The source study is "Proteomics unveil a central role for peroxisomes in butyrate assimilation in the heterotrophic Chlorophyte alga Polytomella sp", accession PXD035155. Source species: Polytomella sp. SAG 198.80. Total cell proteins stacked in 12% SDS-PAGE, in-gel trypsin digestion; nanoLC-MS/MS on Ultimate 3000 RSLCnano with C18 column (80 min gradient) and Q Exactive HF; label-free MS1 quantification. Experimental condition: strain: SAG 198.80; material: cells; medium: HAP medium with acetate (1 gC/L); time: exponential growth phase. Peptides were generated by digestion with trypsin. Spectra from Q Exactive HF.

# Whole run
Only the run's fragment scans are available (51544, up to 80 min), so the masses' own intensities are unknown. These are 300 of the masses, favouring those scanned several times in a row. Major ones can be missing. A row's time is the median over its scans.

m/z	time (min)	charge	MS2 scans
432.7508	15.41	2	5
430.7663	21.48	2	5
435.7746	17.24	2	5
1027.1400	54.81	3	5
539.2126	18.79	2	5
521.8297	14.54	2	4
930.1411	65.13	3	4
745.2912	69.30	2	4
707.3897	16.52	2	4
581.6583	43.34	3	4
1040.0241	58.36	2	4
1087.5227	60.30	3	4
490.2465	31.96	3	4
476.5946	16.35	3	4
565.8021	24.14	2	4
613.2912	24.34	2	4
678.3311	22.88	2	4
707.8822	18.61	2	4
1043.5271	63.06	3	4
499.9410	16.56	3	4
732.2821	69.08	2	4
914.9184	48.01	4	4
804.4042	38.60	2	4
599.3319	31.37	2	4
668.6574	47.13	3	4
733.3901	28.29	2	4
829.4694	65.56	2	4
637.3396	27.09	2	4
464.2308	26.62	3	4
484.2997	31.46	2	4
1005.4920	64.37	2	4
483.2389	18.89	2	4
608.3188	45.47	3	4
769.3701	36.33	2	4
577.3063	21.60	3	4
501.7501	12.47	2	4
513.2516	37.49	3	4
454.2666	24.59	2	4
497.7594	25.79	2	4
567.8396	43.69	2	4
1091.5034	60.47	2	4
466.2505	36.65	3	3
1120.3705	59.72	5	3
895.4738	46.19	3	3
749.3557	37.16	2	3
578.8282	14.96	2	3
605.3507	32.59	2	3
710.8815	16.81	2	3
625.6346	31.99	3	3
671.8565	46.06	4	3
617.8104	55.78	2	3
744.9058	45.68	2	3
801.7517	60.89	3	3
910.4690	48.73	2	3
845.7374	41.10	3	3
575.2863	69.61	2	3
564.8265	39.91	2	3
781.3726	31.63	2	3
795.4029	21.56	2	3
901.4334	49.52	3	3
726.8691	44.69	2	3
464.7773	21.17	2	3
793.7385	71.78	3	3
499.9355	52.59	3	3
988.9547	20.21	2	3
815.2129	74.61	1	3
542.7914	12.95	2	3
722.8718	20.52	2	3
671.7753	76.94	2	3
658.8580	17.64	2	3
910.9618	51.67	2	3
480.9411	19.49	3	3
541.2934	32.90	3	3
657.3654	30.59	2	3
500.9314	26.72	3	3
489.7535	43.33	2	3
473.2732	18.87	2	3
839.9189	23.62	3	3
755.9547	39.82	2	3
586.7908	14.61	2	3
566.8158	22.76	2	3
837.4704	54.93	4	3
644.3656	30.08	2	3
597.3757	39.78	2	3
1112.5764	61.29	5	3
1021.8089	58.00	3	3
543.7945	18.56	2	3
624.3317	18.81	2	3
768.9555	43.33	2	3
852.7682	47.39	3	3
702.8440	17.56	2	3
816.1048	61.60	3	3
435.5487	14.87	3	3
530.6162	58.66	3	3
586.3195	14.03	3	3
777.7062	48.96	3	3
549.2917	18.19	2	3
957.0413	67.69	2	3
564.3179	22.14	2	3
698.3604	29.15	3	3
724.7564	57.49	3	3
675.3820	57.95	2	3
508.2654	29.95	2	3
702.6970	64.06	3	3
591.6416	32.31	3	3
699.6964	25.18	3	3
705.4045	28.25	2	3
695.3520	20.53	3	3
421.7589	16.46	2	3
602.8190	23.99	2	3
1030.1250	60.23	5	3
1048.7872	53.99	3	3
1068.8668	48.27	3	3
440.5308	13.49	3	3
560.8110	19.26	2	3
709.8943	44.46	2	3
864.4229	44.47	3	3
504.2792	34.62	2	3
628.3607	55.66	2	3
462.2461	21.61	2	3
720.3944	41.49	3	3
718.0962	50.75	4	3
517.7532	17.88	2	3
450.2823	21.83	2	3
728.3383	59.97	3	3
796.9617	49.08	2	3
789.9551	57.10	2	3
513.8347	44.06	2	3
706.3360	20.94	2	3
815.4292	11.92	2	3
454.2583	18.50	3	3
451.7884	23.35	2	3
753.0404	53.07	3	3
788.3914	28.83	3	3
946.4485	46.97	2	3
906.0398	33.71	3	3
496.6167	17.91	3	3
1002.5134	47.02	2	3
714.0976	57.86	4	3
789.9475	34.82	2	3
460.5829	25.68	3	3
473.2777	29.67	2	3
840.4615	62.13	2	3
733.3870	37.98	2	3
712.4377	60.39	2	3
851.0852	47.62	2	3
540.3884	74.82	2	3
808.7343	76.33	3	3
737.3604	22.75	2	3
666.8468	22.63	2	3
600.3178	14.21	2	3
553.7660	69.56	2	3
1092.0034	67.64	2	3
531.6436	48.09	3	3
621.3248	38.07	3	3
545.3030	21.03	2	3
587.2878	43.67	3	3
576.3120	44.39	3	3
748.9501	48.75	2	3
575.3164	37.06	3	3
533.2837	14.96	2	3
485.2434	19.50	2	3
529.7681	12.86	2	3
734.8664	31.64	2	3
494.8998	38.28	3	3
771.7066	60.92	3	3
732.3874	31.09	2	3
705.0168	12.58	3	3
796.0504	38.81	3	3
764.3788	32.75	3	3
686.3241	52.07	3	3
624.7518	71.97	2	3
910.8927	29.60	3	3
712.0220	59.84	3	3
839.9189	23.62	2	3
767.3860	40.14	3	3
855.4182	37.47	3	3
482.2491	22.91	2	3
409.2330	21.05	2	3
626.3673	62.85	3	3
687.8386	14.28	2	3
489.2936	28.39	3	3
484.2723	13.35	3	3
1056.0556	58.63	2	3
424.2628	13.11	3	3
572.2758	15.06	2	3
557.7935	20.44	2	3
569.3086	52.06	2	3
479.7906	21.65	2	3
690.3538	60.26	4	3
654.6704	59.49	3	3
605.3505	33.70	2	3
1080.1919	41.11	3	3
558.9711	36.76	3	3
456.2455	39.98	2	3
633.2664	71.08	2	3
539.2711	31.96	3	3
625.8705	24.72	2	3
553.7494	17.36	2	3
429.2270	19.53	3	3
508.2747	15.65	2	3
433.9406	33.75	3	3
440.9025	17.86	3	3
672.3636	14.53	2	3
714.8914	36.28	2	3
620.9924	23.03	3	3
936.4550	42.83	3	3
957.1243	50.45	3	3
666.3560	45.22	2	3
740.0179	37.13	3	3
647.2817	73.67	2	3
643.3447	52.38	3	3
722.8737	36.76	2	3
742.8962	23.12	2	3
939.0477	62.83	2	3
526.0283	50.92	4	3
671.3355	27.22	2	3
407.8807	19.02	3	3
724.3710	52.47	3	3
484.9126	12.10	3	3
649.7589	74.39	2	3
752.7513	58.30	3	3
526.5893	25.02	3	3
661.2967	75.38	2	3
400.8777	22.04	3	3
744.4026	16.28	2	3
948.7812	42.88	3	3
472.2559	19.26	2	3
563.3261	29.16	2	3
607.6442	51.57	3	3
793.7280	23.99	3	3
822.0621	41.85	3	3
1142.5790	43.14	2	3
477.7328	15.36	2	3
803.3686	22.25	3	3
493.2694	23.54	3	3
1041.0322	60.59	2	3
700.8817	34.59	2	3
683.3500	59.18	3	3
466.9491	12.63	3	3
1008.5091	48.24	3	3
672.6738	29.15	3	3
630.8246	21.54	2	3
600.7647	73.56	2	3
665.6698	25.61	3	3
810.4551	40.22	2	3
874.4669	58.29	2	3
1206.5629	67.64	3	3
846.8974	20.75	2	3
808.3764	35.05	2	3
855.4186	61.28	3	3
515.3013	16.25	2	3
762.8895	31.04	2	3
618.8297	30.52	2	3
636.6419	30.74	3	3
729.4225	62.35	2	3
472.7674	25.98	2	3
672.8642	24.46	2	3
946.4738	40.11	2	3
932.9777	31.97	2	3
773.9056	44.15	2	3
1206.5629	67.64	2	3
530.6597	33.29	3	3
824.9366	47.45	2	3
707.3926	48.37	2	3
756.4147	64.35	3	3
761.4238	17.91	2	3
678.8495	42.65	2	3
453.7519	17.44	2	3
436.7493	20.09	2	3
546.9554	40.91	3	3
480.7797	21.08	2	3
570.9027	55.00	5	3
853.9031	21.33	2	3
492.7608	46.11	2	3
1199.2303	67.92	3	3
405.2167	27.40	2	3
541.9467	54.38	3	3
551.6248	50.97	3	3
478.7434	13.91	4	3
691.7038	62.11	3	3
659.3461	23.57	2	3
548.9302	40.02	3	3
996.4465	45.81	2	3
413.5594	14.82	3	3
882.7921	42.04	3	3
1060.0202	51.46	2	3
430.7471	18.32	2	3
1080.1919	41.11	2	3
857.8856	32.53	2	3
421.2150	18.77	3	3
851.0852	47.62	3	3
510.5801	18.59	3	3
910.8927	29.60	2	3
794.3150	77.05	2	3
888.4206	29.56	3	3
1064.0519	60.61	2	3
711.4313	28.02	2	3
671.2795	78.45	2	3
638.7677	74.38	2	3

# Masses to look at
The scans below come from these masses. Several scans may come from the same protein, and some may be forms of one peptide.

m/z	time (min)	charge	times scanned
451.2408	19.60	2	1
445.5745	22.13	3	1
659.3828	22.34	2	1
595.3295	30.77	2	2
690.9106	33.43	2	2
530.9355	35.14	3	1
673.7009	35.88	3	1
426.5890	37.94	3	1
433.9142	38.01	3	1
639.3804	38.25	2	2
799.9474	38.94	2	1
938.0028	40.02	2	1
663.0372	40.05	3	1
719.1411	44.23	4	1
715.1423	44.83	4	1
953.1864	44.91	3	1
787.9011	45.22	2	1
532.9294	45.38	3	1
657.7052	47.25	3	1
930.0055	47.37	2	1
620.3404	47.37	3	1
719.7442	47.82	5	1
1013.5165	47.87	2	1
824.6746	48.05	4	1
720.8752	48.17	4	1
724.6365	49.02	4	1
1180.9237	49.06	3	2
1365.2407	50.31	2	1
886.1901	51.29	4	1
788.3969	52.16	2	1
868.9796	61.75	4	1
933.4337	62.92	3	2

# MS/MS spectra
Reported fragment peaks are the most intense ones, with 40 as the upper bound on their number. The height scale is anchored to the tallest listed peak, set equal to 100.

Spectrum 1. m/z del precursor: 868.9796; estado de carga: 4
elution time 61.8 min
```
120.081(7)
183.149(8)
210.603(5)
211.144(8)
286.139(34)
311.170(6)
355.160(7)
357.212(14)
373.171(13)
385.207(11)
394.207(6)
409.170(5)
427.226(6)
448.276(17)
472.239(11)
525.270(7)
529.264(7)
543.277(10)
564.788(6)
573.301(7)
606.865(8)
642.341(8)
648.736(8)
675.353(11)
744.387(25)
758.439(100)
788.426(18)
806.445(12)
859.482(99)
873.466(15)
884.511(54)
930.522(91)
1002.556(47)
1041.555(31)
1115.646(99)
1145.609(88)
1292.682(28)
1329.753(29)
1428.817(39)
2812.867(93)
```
Best match: GLDVSAVDVPVIGGHAGVTILPLFSQATPNVTLSK
How sure: 90%
Fragment ions: 758.439 y7; 859.482 y8; 930.522 y9; 1145.609 y11; 286.139 b3; 1041.555 y10-NH3; 1292.682 y12; 744.387 b16 2+; 448.276 y4; 357.212 a4; 373.171 internal DVSA; 472.239 b5; 385.207 b4; 543.277 b6; 211.144 internal LP; 183.149 internal LP-CO; 642.341 b7; 525.270 b6-H2O; 573.301 y11 2+; 120.081 imm F; 311.170 internal PNV; 564.788 y11-NH3 2+

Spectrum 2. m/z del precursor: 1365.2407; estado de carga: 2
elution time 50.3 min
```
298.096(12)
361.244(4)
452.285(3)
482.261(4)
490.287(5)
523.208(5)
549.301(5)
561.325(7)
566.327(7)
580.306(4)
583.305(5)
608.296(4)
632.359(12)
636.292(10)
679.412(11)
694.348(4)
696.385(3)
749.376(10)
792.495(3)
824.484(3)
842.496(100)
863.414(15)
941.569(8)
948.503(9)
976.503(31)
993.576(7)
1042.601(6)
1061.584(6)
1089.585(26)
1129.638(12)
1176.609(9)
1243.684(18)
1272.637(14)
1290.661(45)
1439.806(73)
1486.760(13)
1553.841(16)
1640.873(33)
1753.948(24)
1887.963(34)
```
Best match: HC(cam)PGAILNIISNPVNSTVPIAAETLK
How sure: 99%
Fragment ions: 842.496 y8; 1439.806 y14; 1290.661 b12; 1887.963 b18; 1640.873 y16; 976.503 b9; 1089.585 b10; 1753.948 y17; 1243.684 y12; 1553.841 y15; 863.414 b8; 1272.637 b12-H2O; 1486.760 b14; 632.359 y6; 1129.638 y11; 298.096 b2; 749.376 b7; 636.292 b6; 1176.609 b11; 948.503 a9; 941.569 y9; 561.325 y5; 566.327 internal PGAILN; 1042.601 y10; 1061.584 a10; 523.208 b5; 583.305 internal PIAAET; 490.287 y4; 482.261 internal PIAAE; 361.244 y3; 608.296 a6; 694.348 b13 2+; 824.484 y8-H2O; 452.285 internal PGAIL

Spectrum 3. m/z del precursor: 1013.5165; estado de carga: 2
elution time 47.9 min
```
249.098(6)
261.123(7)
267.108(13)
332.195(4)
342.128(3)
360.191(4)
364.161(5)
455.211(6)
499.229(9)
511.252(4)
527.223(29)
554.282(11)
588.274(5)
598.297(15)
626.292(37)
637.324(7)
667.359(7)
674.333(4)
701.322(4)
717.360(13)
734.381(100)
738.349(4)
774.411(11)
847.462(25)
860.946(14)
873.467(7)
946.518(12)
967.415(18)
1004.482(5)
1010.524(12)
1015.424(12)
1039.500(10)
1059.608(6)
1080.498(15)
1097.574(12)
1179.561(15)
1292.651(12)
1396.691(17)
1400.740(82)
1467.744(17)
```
Best match: FGTPGVAADISHVNTNAQVK
How sure: 90%
Fragment ions: 734.381 y14 2+; 1396.691 y13; 1467.744 b15; 860.946 y17 2+; 1010.524 y9; 1097.574 y10; 774.411 y7; 873.467 y8; 511.252 internal PGVAAD

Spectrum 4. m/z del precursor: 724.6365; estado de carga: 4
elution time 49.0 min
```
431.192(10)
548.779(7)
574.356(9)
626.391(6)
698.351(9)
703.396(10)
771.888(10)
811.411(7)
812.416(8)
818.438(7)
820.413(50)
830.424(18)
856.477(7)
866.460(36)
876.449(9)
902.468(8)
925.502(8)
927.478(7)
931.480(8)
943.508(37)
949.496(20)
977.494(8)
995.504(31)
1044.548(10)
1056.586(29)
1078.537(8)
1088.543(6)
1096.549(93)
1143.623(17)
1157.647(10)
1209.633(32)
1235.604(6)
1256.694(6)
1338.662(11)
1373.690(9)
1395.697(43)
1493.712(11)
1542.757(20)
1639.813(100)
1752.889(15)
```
Best match: VTLSTEGVDKIIPFGEITEYEKEGLK
How sure: 90%
Fragment ions: 1639.813 y14; 1096.549 y9; 820.413 y14 2+; 1395.697 y12; 866.460 y7; 1209.633 y10; 995.504 y8; 1542.757 y13; 1143.623 b11; 1752.889 y15; 1338.662 y11; 431.192 internal PFGE; 771.888 y13 2+; 703.396 y6; 574.356 y5; 698.351 y12 2+; 1078.537 y9-H2O; 977.494 y8-H2O; 548.779 y9 2+; 811.411 y14-H2O 2+; 1256.694 b12; 1088.543 b20-NH3 2+

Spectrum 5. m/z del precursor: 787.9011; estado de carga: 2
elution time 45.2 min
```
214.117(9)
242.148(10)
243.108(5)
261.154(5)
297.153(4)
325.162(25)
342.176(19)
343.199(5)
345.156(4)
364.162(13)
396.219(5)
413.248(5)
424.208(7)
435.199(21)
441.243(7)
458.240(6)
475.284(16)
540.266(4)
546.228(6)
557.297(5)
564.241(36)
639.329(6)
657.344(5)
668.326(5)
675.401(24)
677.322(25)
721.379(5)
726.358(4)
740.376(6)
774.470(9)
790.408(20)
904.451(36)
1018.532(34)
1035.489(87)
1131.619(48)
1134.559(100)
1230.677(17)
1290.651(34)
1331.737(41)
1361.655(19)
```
Best match: VNAGVVMNLIEAC(cam)GK
How sure: 99%
Fragment ions: 1134.559 y10; 1035.489 y9; 564.241 y5; 904.451 y8; 1290.651 y12; 677.322 y6; 435.199 y4; 790.408 y7; 342.176 b4; 364.162 y3; 214.117 b2; 441.243 b5; 546.228 y5-H2O; 458.240 internal VMNL; 413.248 a5; 243.108 internal NAG; 345.156 internal VMN

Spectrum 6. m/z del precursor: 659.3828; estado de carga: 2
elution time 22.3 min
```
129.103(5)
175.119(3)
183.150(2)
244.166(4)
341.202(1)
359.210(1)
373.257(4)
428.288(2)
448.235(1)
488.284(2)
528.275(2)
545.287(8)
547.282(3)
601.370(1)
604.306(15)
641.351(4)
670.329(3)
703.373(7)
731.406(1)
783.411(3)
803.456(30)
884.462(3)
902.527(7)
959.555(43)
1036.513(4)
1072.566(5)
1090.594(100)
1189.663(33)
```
Best match: KVMGVTTLDVVR
How sure: 99%
Fragment ions: 1090.594 y10; 959.555 y9; 1189.663 y11; 803.456 y7; 902.527 y8; 373.257 y3; 175.119 y1; 488.284 y4; 601.370 y5; 341.202 b3-H2O; 359.210 b3

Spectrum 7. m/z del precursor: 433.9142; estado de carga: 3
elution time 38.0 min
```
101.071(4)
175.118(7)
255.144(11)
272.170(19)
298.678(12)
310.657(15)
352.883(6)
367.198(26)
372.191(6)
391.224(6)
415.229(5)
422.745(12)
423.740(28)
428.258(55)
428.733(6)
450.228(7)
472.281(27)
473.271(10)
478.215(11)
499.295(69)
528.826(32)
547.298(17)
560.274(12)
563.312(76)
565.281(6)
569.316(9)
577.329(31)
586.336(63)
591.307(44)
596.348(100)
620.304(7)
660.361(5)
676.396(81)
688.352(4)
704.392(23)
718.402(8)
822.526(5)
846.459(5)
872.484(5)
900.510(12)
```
Best match: no reliable match

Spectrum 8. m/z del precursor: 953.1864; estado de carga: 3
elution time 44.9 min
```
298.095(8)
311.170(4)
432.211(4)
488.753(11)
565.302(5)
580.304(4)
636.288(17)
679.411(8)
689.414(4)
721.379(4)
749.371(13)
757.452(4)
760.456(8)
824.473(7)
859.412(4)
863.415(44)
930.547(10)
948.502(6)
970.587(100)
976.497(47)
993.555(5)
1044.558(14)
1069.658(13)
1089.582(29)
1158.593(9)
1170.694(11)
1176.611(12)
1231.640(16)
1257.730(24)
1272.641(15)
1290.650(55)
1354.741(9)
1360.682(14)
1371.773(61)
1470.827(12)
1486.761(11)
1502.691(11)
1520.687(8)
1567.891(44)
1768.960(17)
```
Relative to scan 2, the neutral mass is about 128.07 Da heavier. The peaks in common include scan 2's b6, b7, b8, b9, b10, b11, b12 and b14. Shifted by that mass: that scan's y8 to 970.587 (y9 here), y9 to 1069.658 (y10 here), y10 to 1170.694 (y11 here), y11 to 1257.730 (y12 here), y12 to 1371.773 (y13 here).
Best match: HC(cam)PGAILNIISNPVNSTVPIAAETLKK
How sure: 99%
Fragment ions: 970.587 y9; 1371.773 y13; 1290.650 b12; 976.497 b9; 1567.891 y15; 863.415 b8; 1089.582 b10; 1257.730 y12; 1768.960 y17; 636.288 b6; 1272.641 b12-H2O; 1069.658 y10; 749.371 b7; 1176.611 b11; 1470.827 y14; 1170.694 y11; 488.753 b9 2+; 1486.761 b14; 1354.741 y13-NH3; 1158.593 b11-H2O; 760.456 y7; 298.095 b2; 948.502 a9; 432.211 b8 2+; 311.170 internal NPV; 721.379 a7; 689.414 y6; 580.304 b11-NH3 2+

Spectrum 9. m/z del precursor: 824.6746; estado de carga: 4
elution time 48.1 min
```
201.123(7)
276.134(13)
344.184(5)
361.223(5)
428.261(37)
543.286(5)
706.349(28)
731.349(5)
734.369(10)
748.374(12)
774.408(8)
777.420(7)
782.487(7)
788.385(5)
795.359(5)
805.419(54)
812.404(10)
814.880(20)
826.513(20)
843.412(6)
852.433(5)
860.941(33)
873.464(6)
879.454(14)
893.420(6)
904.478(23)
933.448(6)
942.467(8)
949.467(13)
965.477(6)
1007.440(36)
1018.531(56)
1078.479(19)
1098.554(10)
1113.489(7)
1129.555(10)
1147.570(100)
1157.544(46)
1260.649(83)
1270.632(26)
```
Against scan 3, the neutral mass is about 1269.65 Da heavier. Recurring here: that scan's y7, y8, y14 2+ and y17 2+.
Best match: SQVSHLNLYDLFGTPGVAADISHVNTNAQVK
How sure: 60%
Fragment ions: 1157.544 b10; 860.941 y17 2+; 1270.632 b11; 879.454 b8; 748.374 b7-H2O; 1129.555 a10; 734.369 y14 2+; 812.404 y16 2+; 774.408 y7; 965.477 y27 3+; 873.464 y8; 852.433 y17-NH3 2+; 788.385 b14 2+

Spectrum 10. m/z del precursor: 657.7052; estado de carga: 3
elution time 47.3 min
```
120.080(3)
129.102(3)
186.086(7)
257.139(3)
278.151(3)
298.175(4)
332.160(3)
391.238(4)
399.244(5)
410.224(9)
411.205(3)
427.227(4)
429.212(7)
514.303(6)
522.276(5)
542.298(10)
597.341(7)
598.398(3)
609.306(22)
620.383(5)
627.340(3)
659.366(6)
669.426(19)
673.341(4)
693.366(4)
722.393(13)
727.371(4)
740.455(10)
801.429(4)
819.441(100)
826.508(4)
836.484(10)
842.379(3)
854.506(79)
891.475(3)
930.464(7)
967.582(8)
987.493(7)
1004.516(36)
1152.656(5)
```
Best match: KVTVLGAAGGIGQPLSMLMK
How sure: 99%
Fragment ions: 819.441 y7; 854.506 b10; 1004.516 y9; 609.306 y5; 669.426 b7; 722.393 y6; 542.298 internal PLSML; 836.484 b10-H2O; 740.455 b8; 410.224 y7 2+; 967.582 b11; 930.464 y8-NH3; 429.212 internal PLSM; 186.086 internal GQ; 987.493 y9-NH3; 399.244 b9 2+; 522.276 y4; 1152.656 b13; 826.508 a10; 801.429 y7-H2O; 391.238 y3; 298.175 internal PLS; 673.341 internal PLSMLM; 598.398 b6; 278.151 y2; 332.160 internal LSM; 129.102 y1-H2O

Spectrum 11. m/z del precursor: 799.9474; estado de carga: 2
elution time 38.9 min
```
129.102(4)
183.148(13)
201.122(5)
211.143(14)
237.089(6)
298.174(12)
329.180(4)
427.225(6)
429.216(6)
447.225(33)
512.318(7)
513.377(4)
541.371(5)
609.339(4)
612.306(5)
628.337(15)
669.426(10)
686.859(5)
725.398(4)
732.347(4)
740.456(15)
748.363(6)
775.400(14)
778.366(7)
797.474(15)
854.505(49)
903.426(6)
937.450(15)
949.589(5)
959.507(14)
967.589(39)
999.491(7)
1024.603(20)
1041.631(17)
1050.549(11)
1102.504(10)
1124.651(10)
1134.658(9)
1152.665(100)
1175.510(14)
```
Compared with scan 10, the neutral mass is about 372.21 Da lighter. Shared peaks include that scan's b7, b8, b10, b11 and b13. Moved by the same mass: scan 10's y5 to 237.089 (y2 here), y7 to 447.225 (y4 here).
Best match: KVTVLGAAGGIGQPLSM
How sure: 99%
Fragment ions: 1152.665 b13; 854.505 b10; 967.589 b11; 447.225 y4; 1024.603 b12; 740.456 b8; 797.474 b9; 211.143 b2-NH3; 298.174 internal PLS; 669.426 b7; 1134.658 b13-H2O; 237.089 y2; 429.216 y4-H2O; 541.371 b5; 201.122 internal VT

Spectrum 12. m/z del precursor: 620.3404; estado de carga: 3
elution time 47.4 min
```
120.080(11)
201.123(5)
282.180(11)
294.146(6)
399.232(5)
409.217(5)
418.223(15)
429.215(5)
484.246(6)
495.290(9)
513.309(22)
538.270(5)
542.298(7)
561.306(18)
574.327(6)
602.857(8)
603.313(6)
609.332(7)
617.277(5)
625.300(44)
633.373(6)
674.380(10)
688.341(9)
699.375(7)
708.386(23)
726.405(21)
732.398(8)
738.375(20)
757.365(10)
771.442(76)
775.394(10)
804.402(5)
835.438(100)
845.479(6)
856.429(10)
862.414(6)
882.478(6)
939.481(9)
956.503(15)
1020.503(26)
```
Best match: VTVLGAAGGIGQPLSMLM(ox)K
How sure: 85%
Fragment ions: 835.438 y7; 771.442 y7-CH4SO; 625.300 y5; 1020.503 y9; 708.386 b9-H2O; 726.405 b9; 738.375 y6; 561.306 y5-CH4SO; 418.223 y7 2+; 282.180 b3-H2O; 542.298 internal PLSML; 294.146 y2; 201.123 b2; 538.270 y4; 429.215 internal PLSM; 409.217 y7-H2O 2+

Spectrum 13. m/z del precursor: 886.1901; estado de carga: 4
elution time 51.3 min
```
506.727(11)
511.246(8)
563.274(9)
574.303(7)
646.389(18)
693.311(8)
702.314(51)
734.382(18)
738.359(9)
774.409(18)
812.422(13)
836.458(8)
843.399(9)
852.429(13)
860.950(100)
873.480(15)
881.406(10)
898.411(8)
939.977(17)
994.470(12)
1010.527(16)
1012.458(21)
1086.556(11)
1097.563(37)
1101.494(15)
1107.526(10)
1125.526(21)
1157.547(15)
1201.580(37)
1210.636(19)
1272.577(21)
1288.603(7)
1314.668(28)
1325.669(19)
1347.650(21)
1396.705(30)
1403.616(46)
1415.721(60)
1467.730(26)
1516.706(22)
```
Against scan 3, this peptide measures about 1515.71 Da heavier. Shared peaks include that scan's y7, y8, y9, y10, y13, y14 2+ and y17 2+.
Best match: MN(deam)SQVSHLNLYDLFGTPGVAADISHVNTNAQVK
How sure: 70%
Also possible: MNSQVSHLN(deam)LYDLFGTPGVAADISHVNTNAQVK (15%)
The peaks do not settle the modification site.
Fragment ions (best match): 860.950 y17 2+; 702.314 b12 2+; 1403.616 b12; 1097.563 y10; 1396.705 y13; 1467.730 y14; 1516.706 b13; 1012.458 b9; 1125.526 b10; 1210.636 y11; 1325.669 y12; 774.409 y7; 734.382 y14 2+; 939.977 y19 2+; 1010.527 y9; 1157.547 b22-H2O 2+; 873.480 y8; 812.422 y16 2+; 852.429 y17-NH3 2+; 506.727 b9 2+; 1107.526 b10-H2O; 563.274 b10 2+; 898.411 b8; 693.311 b12-H2O 2+; 511.246 internal PGVAAD; 1288.603 b11; 574.303 y17 3+

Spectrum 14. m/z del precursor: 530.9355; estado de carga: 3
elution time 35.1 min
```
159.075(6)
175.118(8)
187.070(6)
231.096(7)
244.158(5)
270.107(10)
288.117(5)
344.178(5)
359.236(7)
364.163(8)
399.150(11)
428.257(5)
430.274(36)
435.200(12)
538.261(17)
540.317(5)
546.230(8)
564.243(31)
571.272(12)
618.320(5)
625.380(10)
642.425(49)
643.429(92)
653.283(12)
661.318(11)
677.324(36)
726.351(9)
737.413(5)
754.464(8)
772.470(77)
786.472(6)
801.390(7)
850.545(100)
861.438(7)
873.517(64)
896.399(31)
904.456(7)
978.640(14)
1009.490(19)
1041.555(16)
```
Compared with scan 5, the neutral mass is about 16.00 Da heavier. Recurring here: that scan's y3, y4, y5, y6 and y8.
Best match: VNAGVVM(ox)NLIEAC(cam)GK
How sure: 90%
Fragment ions: 677.324 y6; 564.243 y5; 435.200 y4; 364.163 y3; 546.230 y5-H2O; 904.456 y8; 801.390 b8; 540.317 b6
Probably mixed in: DATELVAALR [z=2] - 175.118 y1; 187.070 b2; 288.117 b3; 359.236 y3; 430.274 y4; 642.425 y6

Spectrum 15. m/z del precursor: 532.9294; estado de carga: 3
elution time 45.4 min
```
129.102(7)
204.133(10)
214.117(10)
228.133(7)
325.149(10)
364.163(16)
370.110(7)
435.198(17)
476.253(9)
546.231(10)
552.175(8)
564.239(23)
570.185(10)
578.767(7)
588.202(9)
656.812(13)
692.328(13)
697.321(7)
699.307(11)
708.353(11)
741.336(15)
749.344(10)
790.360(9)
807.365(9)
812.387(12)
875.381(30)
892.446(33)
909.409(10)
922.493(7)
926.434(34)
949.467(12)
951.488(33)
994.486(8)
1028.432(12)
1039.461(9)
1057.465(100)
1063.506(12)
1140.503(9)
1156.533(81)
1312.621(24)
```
Compared with scan 5, this peptide measures about 21.98 Da heavier. Recurring here: that scan's b2, y3 and y4. Shifted by that mass: that scan's y6 to 699.307, y7 to 812.387, y8 to 926.434, y9 to 1057.465, y10 to 1156.533.
Best match: VNAGVVMNLIEAC(cam)GK with a sodium ion in place of a proton (+21.982 Da); the site is not settled
How sure: 90%
Fragment ions: 1057.465 y9; 1156.533 y10; 926.434 y8; 1312.621 y12; 435.198 y4; 364.163 y3; 692.328 y13 2+; 656.812 y12 2+; 812.387 y7; 699.307 y6; 909.409 y8-NH3; 749.344 y14 2+; 325.149 b4-NH3; 204.133 y2; 214.117 b2; 1039.461 y9-H2O; 228.133 internal NL; 578.767 y10 2+; 129.102 y1-H2O

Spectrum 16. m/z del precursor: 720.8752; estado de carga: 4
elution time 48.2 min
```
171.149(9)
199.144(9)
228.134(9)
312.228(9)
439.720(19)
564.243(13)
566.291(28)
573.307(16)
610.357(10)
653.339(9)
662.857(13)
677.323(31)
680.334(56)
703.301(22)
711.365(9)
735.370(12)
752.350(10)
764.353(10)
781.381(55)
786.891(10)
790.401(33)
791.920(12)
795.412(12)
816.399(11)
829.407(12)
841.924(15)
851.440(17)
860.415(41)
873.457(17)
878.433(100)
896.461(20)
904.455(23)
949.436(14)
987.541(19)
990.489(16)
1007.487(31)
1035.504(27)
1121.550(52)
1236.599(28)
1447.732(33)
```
Best match: KPGM(ox)TRDDLFKVNAGVVMNLIEAC(cam)GK selected as M+1
How sure: 70%
Also possible: KP(ox)GMTRDDLFKVNAGVVMNLIEAC(cam)GK selected as M+1 (20%)
The peaks do not settle the modification site.
Fragment ions (best match): 790.401 y7; 677.323 y6; 1035.504 y9; 904.455 y8; 873.457 b16 2+; 564.243 y5; 795.412 b14 2+; 786.891 b14-NH3 2+; 653.339 b11 2+

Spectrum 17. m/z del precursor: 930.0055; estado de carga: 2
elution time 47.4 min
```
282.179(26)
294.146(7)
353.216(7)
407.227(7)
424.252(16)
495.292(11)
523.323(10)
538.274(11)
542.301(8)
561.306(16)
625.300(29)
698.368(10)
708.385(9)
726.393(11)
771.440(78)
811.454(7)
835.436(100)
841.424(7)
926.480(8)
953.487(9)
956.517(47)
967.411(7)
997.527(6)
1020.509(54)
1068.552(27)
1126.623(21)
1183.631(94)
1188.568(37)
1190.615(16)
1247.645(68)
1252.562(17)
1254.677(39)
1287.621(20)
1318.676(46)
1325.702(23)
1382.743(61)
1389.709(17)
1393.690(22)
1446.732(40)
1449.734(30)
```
The same neutral mass as scan 12, at another charge and at about the same time. The peaks in common include scan 12's y2, y4, y5, y7 and y9.
Best match: VTVLGAAGGIGQPLSMLM(ox)K
How sure: 95%
Fragment ions: 835.436 y7; 771.440 y7-CH4SO; 1247.645 y12; 1382.743 y15-CH4SO; 1020.509 y9; 956.517 y9-CH4SO; 1318.676 y13; 1446.732 y15; 1254.677 y13-CH4SO; 625.300 y5; 282.179 b3-H2O; 1126.623 y11-CH4SO; 1389.709 y14; 561.306 y5-CH4SO; 1190.615 y11; 538.274 y4; 523.323 b6-H2O; 542.301 internal PLSML; 407.227 y3; 294.146 y2

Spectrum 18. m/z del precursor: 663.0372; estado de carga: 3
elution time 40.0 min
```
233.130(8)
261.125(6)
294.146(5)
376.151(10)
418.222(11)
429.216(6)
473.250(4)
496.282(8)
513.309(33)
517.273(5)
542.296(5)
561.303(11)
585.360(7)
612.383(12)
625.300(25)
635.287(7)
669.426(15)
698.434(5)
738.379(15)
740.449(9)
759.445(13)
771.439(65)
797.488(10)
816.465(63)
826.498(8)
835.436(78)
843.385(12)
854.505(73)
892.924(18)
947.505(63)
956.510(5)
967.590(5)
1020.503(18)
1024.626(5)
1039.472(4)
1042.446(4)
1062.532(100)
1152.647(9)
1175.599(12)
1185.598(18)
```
Relative to scan 10, the neutral mass is about 16.00 Da heavier. The peaks in common include that scan's b7, b10 and b11. Shifted by that mass, divided by the ion's charge: that scan's y2 to 294.146, y5 to 625.300, y6 to 738.379, y7 to 835.436, y7 2+ to 418.222.
Best match: KVTVLGAAGGIGQPLSMLM(ox)K
How sure: 65%
Also possible: KVTVLGAAGGIGQPLSM(ox)LMK (25%)
The peaks do not settle the modification site.
Fragment ions (best match): 835.436 y7; 854.505 b10; 771.439 y7-CH4SO; 625.300 y5; 1020.503 y9; 669.426 b7; 738.379 y6; 561.303 y5-CH4SO; 418.222 y7 2+; 797.488 b9; 261.125 y4-NH3 2+; 429.216 internal PLSM; 967.590 b11; 542.296 internal PLSML; 294.146 y2; 473.250 y8-H2O 2+

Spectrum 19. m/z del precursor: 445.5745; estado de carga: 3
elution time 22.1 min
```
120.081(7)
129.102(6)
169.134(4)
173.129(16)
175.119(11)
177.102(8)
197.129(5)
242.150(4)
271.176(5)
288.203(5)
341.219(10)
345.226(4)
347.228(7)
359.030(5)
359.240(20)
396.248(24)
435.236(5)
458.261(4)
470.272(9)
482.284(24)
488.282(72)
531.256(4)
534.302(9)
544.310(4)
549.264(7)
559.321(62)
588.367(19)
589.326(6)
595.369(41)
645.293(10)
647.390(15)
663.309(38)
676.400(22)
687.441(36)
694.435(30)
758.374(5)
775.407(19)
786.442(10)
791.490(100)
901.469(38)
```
Best match: GFTKDNLAEALR
How sure: 99%
Fragment ions: 488.282 y4; 559.321 y5; 663.309 b6; 901.469 y8; 359.240 y3; 175.119 y1; 645.293 b6-H2O; 786.442 y7; 470.272 y4-H2O; 177.102 a2; 120.081 imm F; 549.264 b5; 758.374 b7-H2O; 271.176 y2-NH3; 288.203 y2; 531.256 b5-H2O

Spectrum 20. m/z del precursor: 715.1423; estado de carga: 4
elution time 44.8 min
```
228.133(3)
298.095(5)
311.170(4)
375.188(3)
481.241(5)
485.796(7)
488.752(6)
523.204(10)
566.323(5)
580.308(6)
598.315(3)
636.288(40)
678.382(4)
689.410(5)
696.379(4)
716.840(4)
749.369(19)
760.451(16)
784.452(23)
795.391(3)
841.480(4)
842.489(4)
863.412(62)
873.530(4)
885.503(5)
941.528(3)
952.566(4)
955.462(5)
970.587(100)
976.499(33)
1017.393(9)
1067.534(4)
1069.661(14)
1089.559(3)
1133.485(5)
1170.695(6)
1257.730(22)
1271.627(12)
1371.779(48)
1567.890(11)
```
The same neutral mass as scan 8, in a different charge state and at about the same time. The peaks in common include scan 8's y6, y7, y9, y10, y11, y12, y13 and y15.
Best match: HC(cam)PGAILNIISNPVNSTVPIAAETLKK
How sure: 99%
Fragment ions: 970.587 y9; 863.412 b8; 1371.779 y13; 636.288 b6; 976.499 b9; 784.452 y15 2+; 1257.730 y12; 749.369 b7; 760.451 y7; 1069.661 y10; 1567.890 y15; 523.204 b5; 485.796 y9 2+; 1170.695 y11; 488.752 b9 2+; 689.410 y6; 298.095 b2; 566.323 internal PGAILN; 841.480 y16 2+; 873.530 y8; 952.566 y9-H2O; 311.170 internal NPV; 375.188 b7 2+; 941.528 y18 2+; 598.315 internal PVNSTV; 228.133 internal LN

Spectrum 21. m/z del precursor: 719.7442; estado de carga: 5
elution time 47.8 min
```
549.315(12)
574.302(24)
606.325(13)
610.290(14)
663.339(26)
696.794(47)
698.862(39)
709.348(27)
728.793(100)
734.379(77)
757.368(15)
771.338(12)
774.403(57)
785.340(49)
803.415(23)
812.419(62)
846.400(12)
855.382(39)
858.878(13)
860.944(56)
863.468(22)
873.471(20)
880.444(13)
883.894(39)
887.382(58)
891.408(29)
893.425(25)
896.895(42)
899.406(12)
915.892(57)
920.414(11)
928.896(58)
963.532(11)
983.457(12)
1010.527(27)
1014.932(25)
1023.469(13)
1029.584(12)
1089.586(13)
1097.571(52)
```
Best match: M(ox)NSQVSHLNLYDLFGTPGVAADISHVNTNAQVK with a potassium ion in place of a proton (+37.956 Da); the site is not settled
How sure: 40%
Fragment ions: 728.793 b12 2+; 734.379 y14 2+; 812.419 y16 2+; 887.382 b15 2+; 928.896 b16-H2O 2+; 774.403 y7; 860.944 y17 2+; 1097.571 y10; 785.340 b13 2+; 698.862 y13 2+; 1010.527 y9; 663.339 y12 2+; 1014.932 b18 2+; 574.302 y17 3+; 803.415 y16-H2O 2+; 873.471 y8; 757.368 y7-NH3; 858.878 b14 2+

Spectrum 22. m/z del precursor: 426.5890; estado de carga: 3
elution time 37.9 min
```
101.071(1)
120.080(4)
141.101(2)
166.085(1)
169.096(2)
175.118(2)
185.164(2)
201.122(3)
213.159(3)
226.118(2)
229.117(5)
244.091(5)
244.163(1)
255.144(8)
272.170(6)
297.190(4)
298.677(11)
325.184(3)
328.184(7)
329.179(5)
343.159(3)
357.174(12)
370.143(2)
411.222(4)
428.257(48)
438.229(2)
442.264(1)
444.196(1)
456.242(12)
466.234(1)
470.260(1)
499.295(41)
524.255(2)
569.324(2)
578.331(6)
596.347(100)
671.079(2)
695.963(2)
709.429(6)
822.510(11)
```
Best match: GADLVIIPAGVPR
How sure: 99%
Fragment ions: 596.347 y6; 428.257 y4; 499.295 y5; 456.242 b5; 357.174 b4; 822.510 y8; 298.677 y6 2+; 255.144 y2-NH3; 328.184 internal DLV; 709.429 y7; 272.170 y2; 244.091 b3; 329.179 a4; 229.117 internal DL; 213.159 internal LV; 201.122 internal DL-CO; 325.184 internal PAGV; 175.118 y1; 438.229 b5-H2O; 569.324 b6; 226.118 internal PAG; 185.164 internal LV-CO; 141.101 internal PA-CO; 169.096 internal PA; 101.071 a2

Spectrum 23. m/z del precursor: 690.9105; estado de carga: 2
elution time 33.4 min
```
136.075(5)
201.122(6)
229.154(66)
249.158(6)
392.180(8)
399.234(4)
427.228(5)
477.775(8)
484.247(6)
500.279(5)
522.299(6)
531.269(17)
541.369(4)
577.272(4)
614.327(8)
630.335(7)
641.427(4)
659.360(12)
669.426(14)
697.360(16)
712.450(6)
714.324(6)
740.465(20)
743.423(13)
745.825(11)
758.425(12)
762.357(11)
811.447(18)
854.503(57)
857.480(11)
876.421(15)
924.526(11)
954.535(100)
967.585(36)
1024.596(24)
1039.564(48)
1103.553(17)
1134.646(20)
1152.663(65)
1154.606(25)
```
Compared with scan 11, this peptide measures about 218.07 Da lighter. The peaks in common include scan 11's b5, b7, b8, b10, b11, b12 and b13. Moved by the same mass: scan 11's y4 to 229.154 (y2 here).
Best match: KVTVLGAAGGIGQPL
How sure: 99%
Fragment ions: 229.154 y2; 1152.663 b13; 854.503 b10; 967.585 b11; 1024.596 b12; 1134.646 b13-H2O; 740.465 b8; 669.426 b7; 201.122 internal VT; 641.427 a7; 541.369 b5

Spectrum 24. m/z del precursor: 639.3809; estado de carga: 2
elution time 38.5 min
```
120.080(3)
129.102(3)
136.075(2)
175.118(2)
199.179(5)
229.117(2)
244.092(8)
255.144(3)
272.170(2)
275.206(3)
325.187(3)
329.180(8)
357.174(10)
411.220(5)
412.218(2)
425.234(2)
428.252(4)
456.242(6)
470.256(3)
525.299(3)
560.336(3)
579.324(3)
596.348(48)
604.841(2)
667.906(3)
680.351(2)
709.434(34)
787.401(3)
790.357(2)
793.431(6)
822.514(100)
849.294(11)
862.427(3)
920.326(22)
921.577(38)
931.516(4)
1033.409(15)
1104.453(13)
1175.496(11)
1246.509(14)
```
Same neutral mass as scan 22, in a different charge state. Shared peaks include scan 22's b3, b4, b5, y1, y2, y6, y7 and y8.
Best match: GADLVIIPAGVPR
How sure: 99%
Fragment ions: 822.514 y8; 596.348 y6; 921.577 y9; 709.434 y7; 357.174 b4; 244.092 b3; 329.180 a4; 456.242 b5; 579.324 y6-NH3; 325.187 internal PAGV; 255.144 y2-NH3; 272.170 y2; 229.117 internal DL; 175.118 y1

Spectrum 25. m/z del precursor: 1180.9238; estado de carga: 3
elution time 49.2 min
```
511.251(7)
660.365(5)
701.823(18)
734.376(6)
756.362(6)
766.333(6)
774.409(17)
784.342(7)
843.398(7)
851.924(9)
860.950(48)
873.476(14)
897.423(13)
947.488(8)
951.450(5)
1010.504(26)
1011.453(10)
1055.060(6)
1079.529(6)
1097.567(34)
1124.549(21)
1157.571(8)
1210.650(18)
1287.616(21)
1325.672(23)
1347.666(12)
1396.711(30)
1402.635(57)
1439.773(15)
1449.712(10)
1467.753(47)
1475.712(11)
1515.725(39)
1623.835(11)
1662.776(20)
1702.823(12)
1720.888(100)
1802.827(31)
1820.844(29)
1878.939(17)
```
Relative to scan 3, this peptide measures about 1514.73 Da heavier. The peaks in common include scan 3's y7, y8, y10, y13, y14 2+ and y17 2+.
Best match: MNSQVSHLNLYDLFGTPGVAADISHVNTNAQVK
How sure: 99%
Fragment ions: 1720.888 y17; 1402.635 b12; 860.950 y17 2+; 1467.753 y14; 1515.725 b13; 1097.567 y10; 1396.711 y13; 1820.844 b16; 1325.672 y12; 1124.549 b10; 1287.616 b11; 1662.776 b14; 1210.650 y11; 701.823 b12 2+; 774.409 y7; 873.476 y8; 897.423 b8; 1623.835 y16; 1011.453 b9; 511.251 internal PGVAAD; 784.342 b7; 766.333 b7-H2O; 734.376 y14 2+; 660.365 y6

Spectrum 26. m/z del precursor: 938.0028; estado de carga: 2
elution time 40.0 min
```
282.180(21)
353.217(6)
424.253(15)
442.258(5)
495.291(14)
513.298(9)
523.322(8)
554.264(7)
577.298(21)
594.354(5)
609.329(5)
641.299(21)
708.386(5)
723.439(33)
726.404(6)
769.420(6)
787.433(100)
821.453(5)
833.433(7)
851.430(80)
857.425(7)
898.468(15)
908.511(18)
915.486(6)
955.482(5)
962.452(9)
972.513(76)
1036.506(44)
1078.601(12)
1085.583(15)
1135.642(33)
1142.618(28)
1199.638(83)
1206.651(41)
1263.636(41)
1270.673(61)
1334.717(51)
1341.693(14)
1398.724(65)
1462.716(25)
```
Relative to scan 12, the neutral mass is about 15.99 Da heavier. The peaks in common include scan 12's b9. Shifted by that mass: scan 12's y4 to 554.264, y5 to 641.299, y7 to 851.430, y9 to 1036.506.
Best match: VTVLGAAGGIGQPLSM(ox)LM(ox)K
How sure: 90%
Fragment ions: 787.433 y7-CH4SO; 1199.638 y12-CH4SO; 851.430 y7; 972.513 y9-CH4SO; 1398.724 y15-CH4SO; 1270.673 y13-CH4SO; 1036.506 y9; 1263.636 y12; 1142.618 y11-CH4SO; 1462.716 y15; 641.299 y5; 282.180 b3-H2O; 577.298 y5-CH4SO; 962.452 y8-NH3; 523.322 b6-H2O; 554.264 y4; 726.404 b9; 915.486 y8-CH4SO; 594.354 b7-H2O

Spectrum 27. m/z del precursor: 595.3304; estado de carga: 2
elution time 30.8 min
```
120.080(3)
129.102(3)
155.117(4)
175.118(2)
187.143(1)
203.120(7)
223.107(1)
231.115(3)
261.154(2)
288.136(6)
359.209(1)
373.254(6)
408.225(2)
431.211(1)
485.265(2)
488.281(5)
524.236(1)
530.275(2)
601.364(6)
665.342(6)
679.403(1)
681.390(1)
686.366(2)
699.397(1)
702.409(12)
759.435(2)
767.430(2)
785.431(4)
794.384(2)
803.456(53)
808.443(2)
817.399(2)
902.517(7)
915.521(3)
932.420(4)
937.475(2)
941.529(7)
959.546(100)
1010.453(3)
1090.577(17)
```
Against scan 6, the neutral mass is about 128.10 Da lighter. Shared peaks include that scan's y1, y3, y4, y5, y7, y8, y9 and y10.
Best match: VMGVTTLDVVR
How sure: 99%
Fragment ions: 959.546 y9; 803.456 y7; 1090.577 y10; 702.409 y6; 902.517 y8; 941.529 y9-H2O; 203.120 a2; 373.254 y3; 601.364 y5; 288.136 b3; 488.281 y4; 231.115 b2; 175.118 y1; 817.399 b8; 431.211 internal TTLD

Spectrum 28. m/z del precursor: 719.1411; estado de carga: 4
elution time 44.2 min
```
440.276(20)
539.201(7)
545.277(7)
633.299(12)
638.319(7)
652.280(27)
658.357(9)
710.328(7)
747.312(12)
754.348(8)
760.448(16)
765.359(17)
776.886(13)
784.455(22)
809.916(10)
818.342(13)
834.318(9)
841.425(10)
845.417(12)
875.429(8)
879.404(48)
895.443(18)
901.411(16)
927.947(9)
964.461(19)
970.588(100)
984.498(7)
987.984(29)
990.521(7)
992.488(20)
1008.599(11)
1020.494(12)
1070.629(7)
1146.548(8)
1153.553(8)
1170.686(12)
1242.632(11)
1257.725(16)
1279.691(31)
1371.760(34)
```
Best match: HC(cam)P(ox)GAILNIISNPVNSTVPIAAETLKK
How sure: 40%
Fragment ions: 970.588 y9; 879.404 b8; 1371.760 y13; 652.280 b6; 784.455 y15 2+; 992.488 b9; 765.359 b7; 1257.725 y12; 760.448 y7; 1170.686 y11; 539.201 b5

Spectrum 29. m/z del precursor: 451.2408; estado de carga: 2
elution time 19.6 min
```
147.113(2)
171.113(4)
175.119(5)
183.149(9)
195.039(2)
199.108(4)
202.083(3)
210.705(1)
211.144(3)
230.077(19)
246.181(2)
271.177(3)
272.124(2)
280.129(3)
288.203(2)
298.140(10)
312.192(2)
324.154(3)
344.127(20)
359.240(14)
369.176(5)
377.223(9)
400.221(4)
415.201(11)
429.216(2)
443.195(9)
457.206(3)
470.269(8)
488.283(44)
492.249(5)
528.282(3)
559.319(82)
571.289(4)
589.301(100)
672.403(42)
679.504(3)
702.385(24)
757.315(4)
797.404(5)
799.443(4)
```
Against scan 19, the neutral mass is about 433.23 Da lighter. Recurring here: scan 19's y1, y2, y3, y4 and y5. Moved by the same mass: scan 19's b6 to 230.077 (b2 here).
Best match: DNLAEALR
How sure: 99%
Fragment ions: 559.319 y5; 488.283 y4; 672.403 y6; 230.077 b2; 359.240 y3; 470.269 y4-H2O; 175.119 y1; 202.083 a2; 271.177 y2-NH3; 272.124 internal AEA; 288.203 y2

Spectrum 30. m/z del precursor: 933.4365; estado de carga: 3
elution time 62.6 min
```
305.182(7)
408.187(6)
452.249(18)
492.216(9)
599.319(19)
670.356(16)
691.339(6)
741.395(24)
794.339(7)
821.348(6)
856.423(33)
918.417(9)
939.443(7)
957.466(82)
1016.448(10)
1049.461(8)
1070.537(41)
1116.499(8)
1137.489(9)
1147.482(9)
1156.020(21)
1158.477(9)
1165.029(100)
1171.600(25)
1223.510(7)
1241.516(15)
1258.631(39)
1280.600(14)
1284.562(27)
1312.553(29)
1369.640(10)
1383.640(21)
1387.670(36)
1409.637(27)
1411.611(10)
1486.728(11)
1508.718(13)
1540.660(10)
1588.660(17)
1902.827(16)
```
Best match: GLNGQPTVEC(cam)SFVESTLTDAAFFASK plus a sodium ion in place of a proton (+21.982 Da), site not determined
How sure: 90%
Fragment ions: 1165.029 y21 2+; 957.466 y9; 1070.537 y10; 1258.631 y12; 1387.670 y13; 856.423 y8; 1312.553 b12; 1284.562 a12; 1171.600 y11; 741.395 y7; 1156.020 y21-H2O 2+; 599.319 y5; 452.249 y4; 670.356 y6; 1486.728 y14; 1540.660 b14; 1369.640 y13-H2O; 1016.448 y18 2+; 1411.611 b13; 1147.482 b11-H2O; 918.417 b9; 1116.499 y20 2+; 305.182 y3; 939.443 y9-H2O

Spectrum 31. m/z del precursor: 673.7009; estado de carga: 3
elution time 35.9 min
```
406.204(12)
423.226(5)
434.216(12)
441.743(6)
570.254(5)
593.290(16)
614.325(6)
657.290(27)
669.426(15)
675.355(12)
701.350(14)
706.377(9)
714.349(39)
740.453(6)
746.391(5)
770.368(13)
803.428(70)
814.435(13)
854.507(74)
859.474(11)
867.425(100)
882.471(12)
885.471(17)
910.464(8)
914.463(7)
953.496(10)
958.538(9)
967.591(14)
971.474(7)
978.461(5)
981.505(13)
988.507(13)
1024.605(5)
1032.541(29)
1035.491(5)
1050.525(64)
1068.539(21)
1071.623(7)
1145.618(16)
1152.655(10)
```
Relative to scan 10, the neutral mass is about 47.99 Da heavier. The peaks in common include scan 10's b7, b8, b10, b11 and b13. Moved by the same mass, divided by the ion's charge: scan 10's y4 to 570.254, y5 to 657.290, y6 to 770.368, y7 to 867.425, y7 2+ to 434.216.
Best match: KVTVLGAAGGIGQPLSM(ox)LM(diox)K
How sure: 90%
Fragment ions: 867.425 y7; 854.507 b10; 803.428 y7-CH4SO; 657.290 y5; 593.290 y5-CH4SO; 669.426 b7; 967.591 b11; 770.368 y6; 988.507 y9-CH4SO; 406.204 y3-NH3; 434.216 y7 2+; 1152.655 b13; 706.377 y6-CH4SO; 740.453 b8; 570.254 y4; 423.226 y3; 1024.605 b12; 1035.491 y9-NH3; 978.461 y8-NH3

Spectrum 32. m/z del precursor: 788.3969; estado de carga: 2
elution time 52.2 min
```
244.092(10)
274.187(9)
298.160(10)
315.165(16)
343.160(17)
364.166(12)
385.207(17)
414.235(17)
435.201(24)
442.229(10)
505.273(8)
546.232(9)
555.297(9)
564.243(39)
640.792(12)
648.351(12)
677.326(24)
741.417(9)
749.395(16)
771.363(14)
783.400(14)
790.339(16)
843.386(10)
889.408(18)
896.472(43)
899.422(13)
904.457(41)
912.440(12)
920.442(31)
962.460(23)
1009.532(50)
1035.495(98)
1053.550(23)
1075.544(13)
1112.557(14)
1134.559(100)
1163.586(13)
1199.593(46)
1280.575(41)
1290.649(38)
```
Against scan 5, this peptide measures about 0.99 Da heavier. Recurring here: that scan's y3, y4, y5, y6, y8, y9, y10 and y12. Moved by the same mass: that scan's b4 to 343.160, b5 to 442.229.
Best match: VN(deam)AGVVMNLIEAC(cam)GK
How sure: 95%
Fragment ions: 1134.559 y10; 1035.495 y9; 904.457 y8; 564.243 y5; 1290.649 y12; 435.201 y4; 677.326 y6; 414.235 a5; 343.160 b4; 315.165 a4; 364.166 y3; 442.229 b5; 244.092 internal N(deam)AG; 546.232 y5-H2O

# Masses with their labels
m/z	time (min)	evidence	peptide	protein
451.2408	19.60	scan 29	DNLAEALR	Malate dehydrogenase (A0A6U0Y689)
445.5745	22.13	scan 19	GFTKDNLAEALR	Malate dehydrogenase (A0A6U0Y689)
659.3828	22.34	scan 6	KVMGVTTLDVVR	Malate dehydrogenase (A0A6U0Y689)
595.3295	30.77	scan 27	VMGVTTLDVVR	Malate dehydrogenase (A0A6U0Y689)
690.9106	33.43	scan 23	KVTVLGAAGGIGQPL	Malate dehydrogenase (A0A6U0Y689)
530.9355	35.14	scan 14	VNAGVVM(ox)NLIEAC(cam)GK	Malate dehydrogenase (A0A6U0Y689)
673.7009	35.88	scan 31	KVTVLGAAGGIGQPLSM(ox)LM(diox)K	Malate dehydrogenase (A0A6U0Y689)
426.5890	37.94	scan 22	GADLVIIPAGVPR	Malate dehydrogenase (A0A6U0Y689)
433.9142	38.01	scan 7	unknown	-
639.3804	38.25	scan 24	GADLVIIPAGVPR	Malate dehydrogenase (A0A6U0Y689)
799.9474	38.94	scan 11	KVTVLGAAGGIGQPLSM	Malate dehydrogenase (A0A6U0Y689)
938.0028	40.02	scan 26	VTVLGAAGGIGQPLSM(ox)LM(ox)K	Malate dehydrogenase (A0A6U0Y689)
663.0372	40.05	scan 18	KVTVLGAAGGIGQPLSMLM(ox)K (site uncertain)	Malate dehydrogenase (A0A6U0Y689)
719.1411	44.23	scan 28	HC(cam)P(ox)GAILNIISNPVNSTVPIAAETLKK (only a guess)	Malate dehydrogenase (A0A6U0Y689), if the peptide is right
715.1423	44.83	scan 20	HC(cam)PGAILNIISNPVNSTVPIAAETLKK	Malate dehydrogenase (A0A6U0Y689)
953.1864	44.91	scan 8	HC(cam)PGAILNIISNPVNSTVPIAAETLKK	Malate dehydrogenase (A0A6U0Y689)
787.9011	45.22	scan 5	VNAGVVMNLIEAC(cam)GK	Malate dehydrogenase (A0A6U0Y689)
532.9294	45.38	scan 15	VNAGVVMNLIEAC(cam)GK with a sodium ion in place of a proton (+21.982 Da) (unlocalised)	Malate dehydrogenase (A0A6U0Y689)
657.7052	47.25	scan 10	KVTVLGAAGGIGQPLSMLMK	Malate dehydrogenase (A0A6U0Y689)
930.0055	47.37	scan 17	VTVLGAAGGIGQPLSMLM(ox)K	Malate dehydrogenase (A0A6U0Y689)
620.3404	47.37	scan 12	VTVLGAAGGIGQPLSMLM(ox)K	Malate dehydrogenase (A0A6U0Y689)
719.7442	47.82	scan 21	M(ox)NSQVSHLNLYDLFGTPGVAADISHVNTNAQVK with a potassium ion in place of a proton (+37.956 Da); the site is not settled (only a guess)	Malate dehydrogenase (A0A6U0Y689), if the peptide is right
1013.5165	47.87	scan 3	FGTPGVAADISHVNTNAQVK	Malate dehydrogenase (A0A6U0Y689)
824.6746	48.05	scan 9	SQVSHLNLYDLFGTPGVAADISHVNTNAQVK (uncertain)	Malate dehydrogenase (A0A6U0Y689), if the peptide is right
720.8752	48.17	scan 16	KPGM(ox)TRDDLFKVNAGVVMNLIEAC(cam)GK selected as M+1 (site uncertain)	Malate dehydrogenase (A0A6U0Y689)
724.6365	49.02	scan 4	VTLSTEGVDKIIPFGEITEYEKEGLK	Malate dehydrogenase (A0A6U0Y689)
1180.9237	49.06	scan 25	MNSQVSHLNLYDLFGTPGVAADISHVNTNAQVK	Malate dehydrogenase (A0A6U0Y689)
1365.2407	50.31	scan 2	HC(cam)PGAILNIISNPVNSTVPIAAETLK	Malate dehydrogenase (A0A6U0Y689)
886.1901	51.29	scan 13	MN(deam)SQVSHLNLYDLFGTPGVAADISHVNTNAQVK (site uncertain)	Malate dehydrogenase (A0A6U0Y689)
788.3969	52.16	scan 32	VN(deam)AGVVMNLIEAC(cam)GK	Malate dehydrogenase (A0A6U0Y689)
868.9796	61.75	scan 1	GLDVSAVDVPVIGGHAGVTILPLFSQATPNVTLSK	Malate dehydrogenase (A0A6U0Y689)
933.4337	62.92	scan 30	GLNGQPTVEC(cam)SFVESTLTDAAFFASK + a sodium ion in place of a proton (+21.982 Da) (site open)	Malate dehydrogenase (A0A6U0Y689)

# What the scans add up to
- Scans 1, 2, 3, 4, 5, 6, 8, 10, 11, 12, 13, 14, 15, 16, 17, 18, 19, 20, 22, 23, 24, 25, 26, 27, 29, 30, 31 and 32: 18 peptides of Malate dehydrogenase (PPAR00522_LOCUS17819, A0A6U0Y689, Polytomella parva). These scans cover residues 26-156, 164-175, 185-219 and 264-315 of its 335 residues. Scans 9, 21 and 28 may belong here too.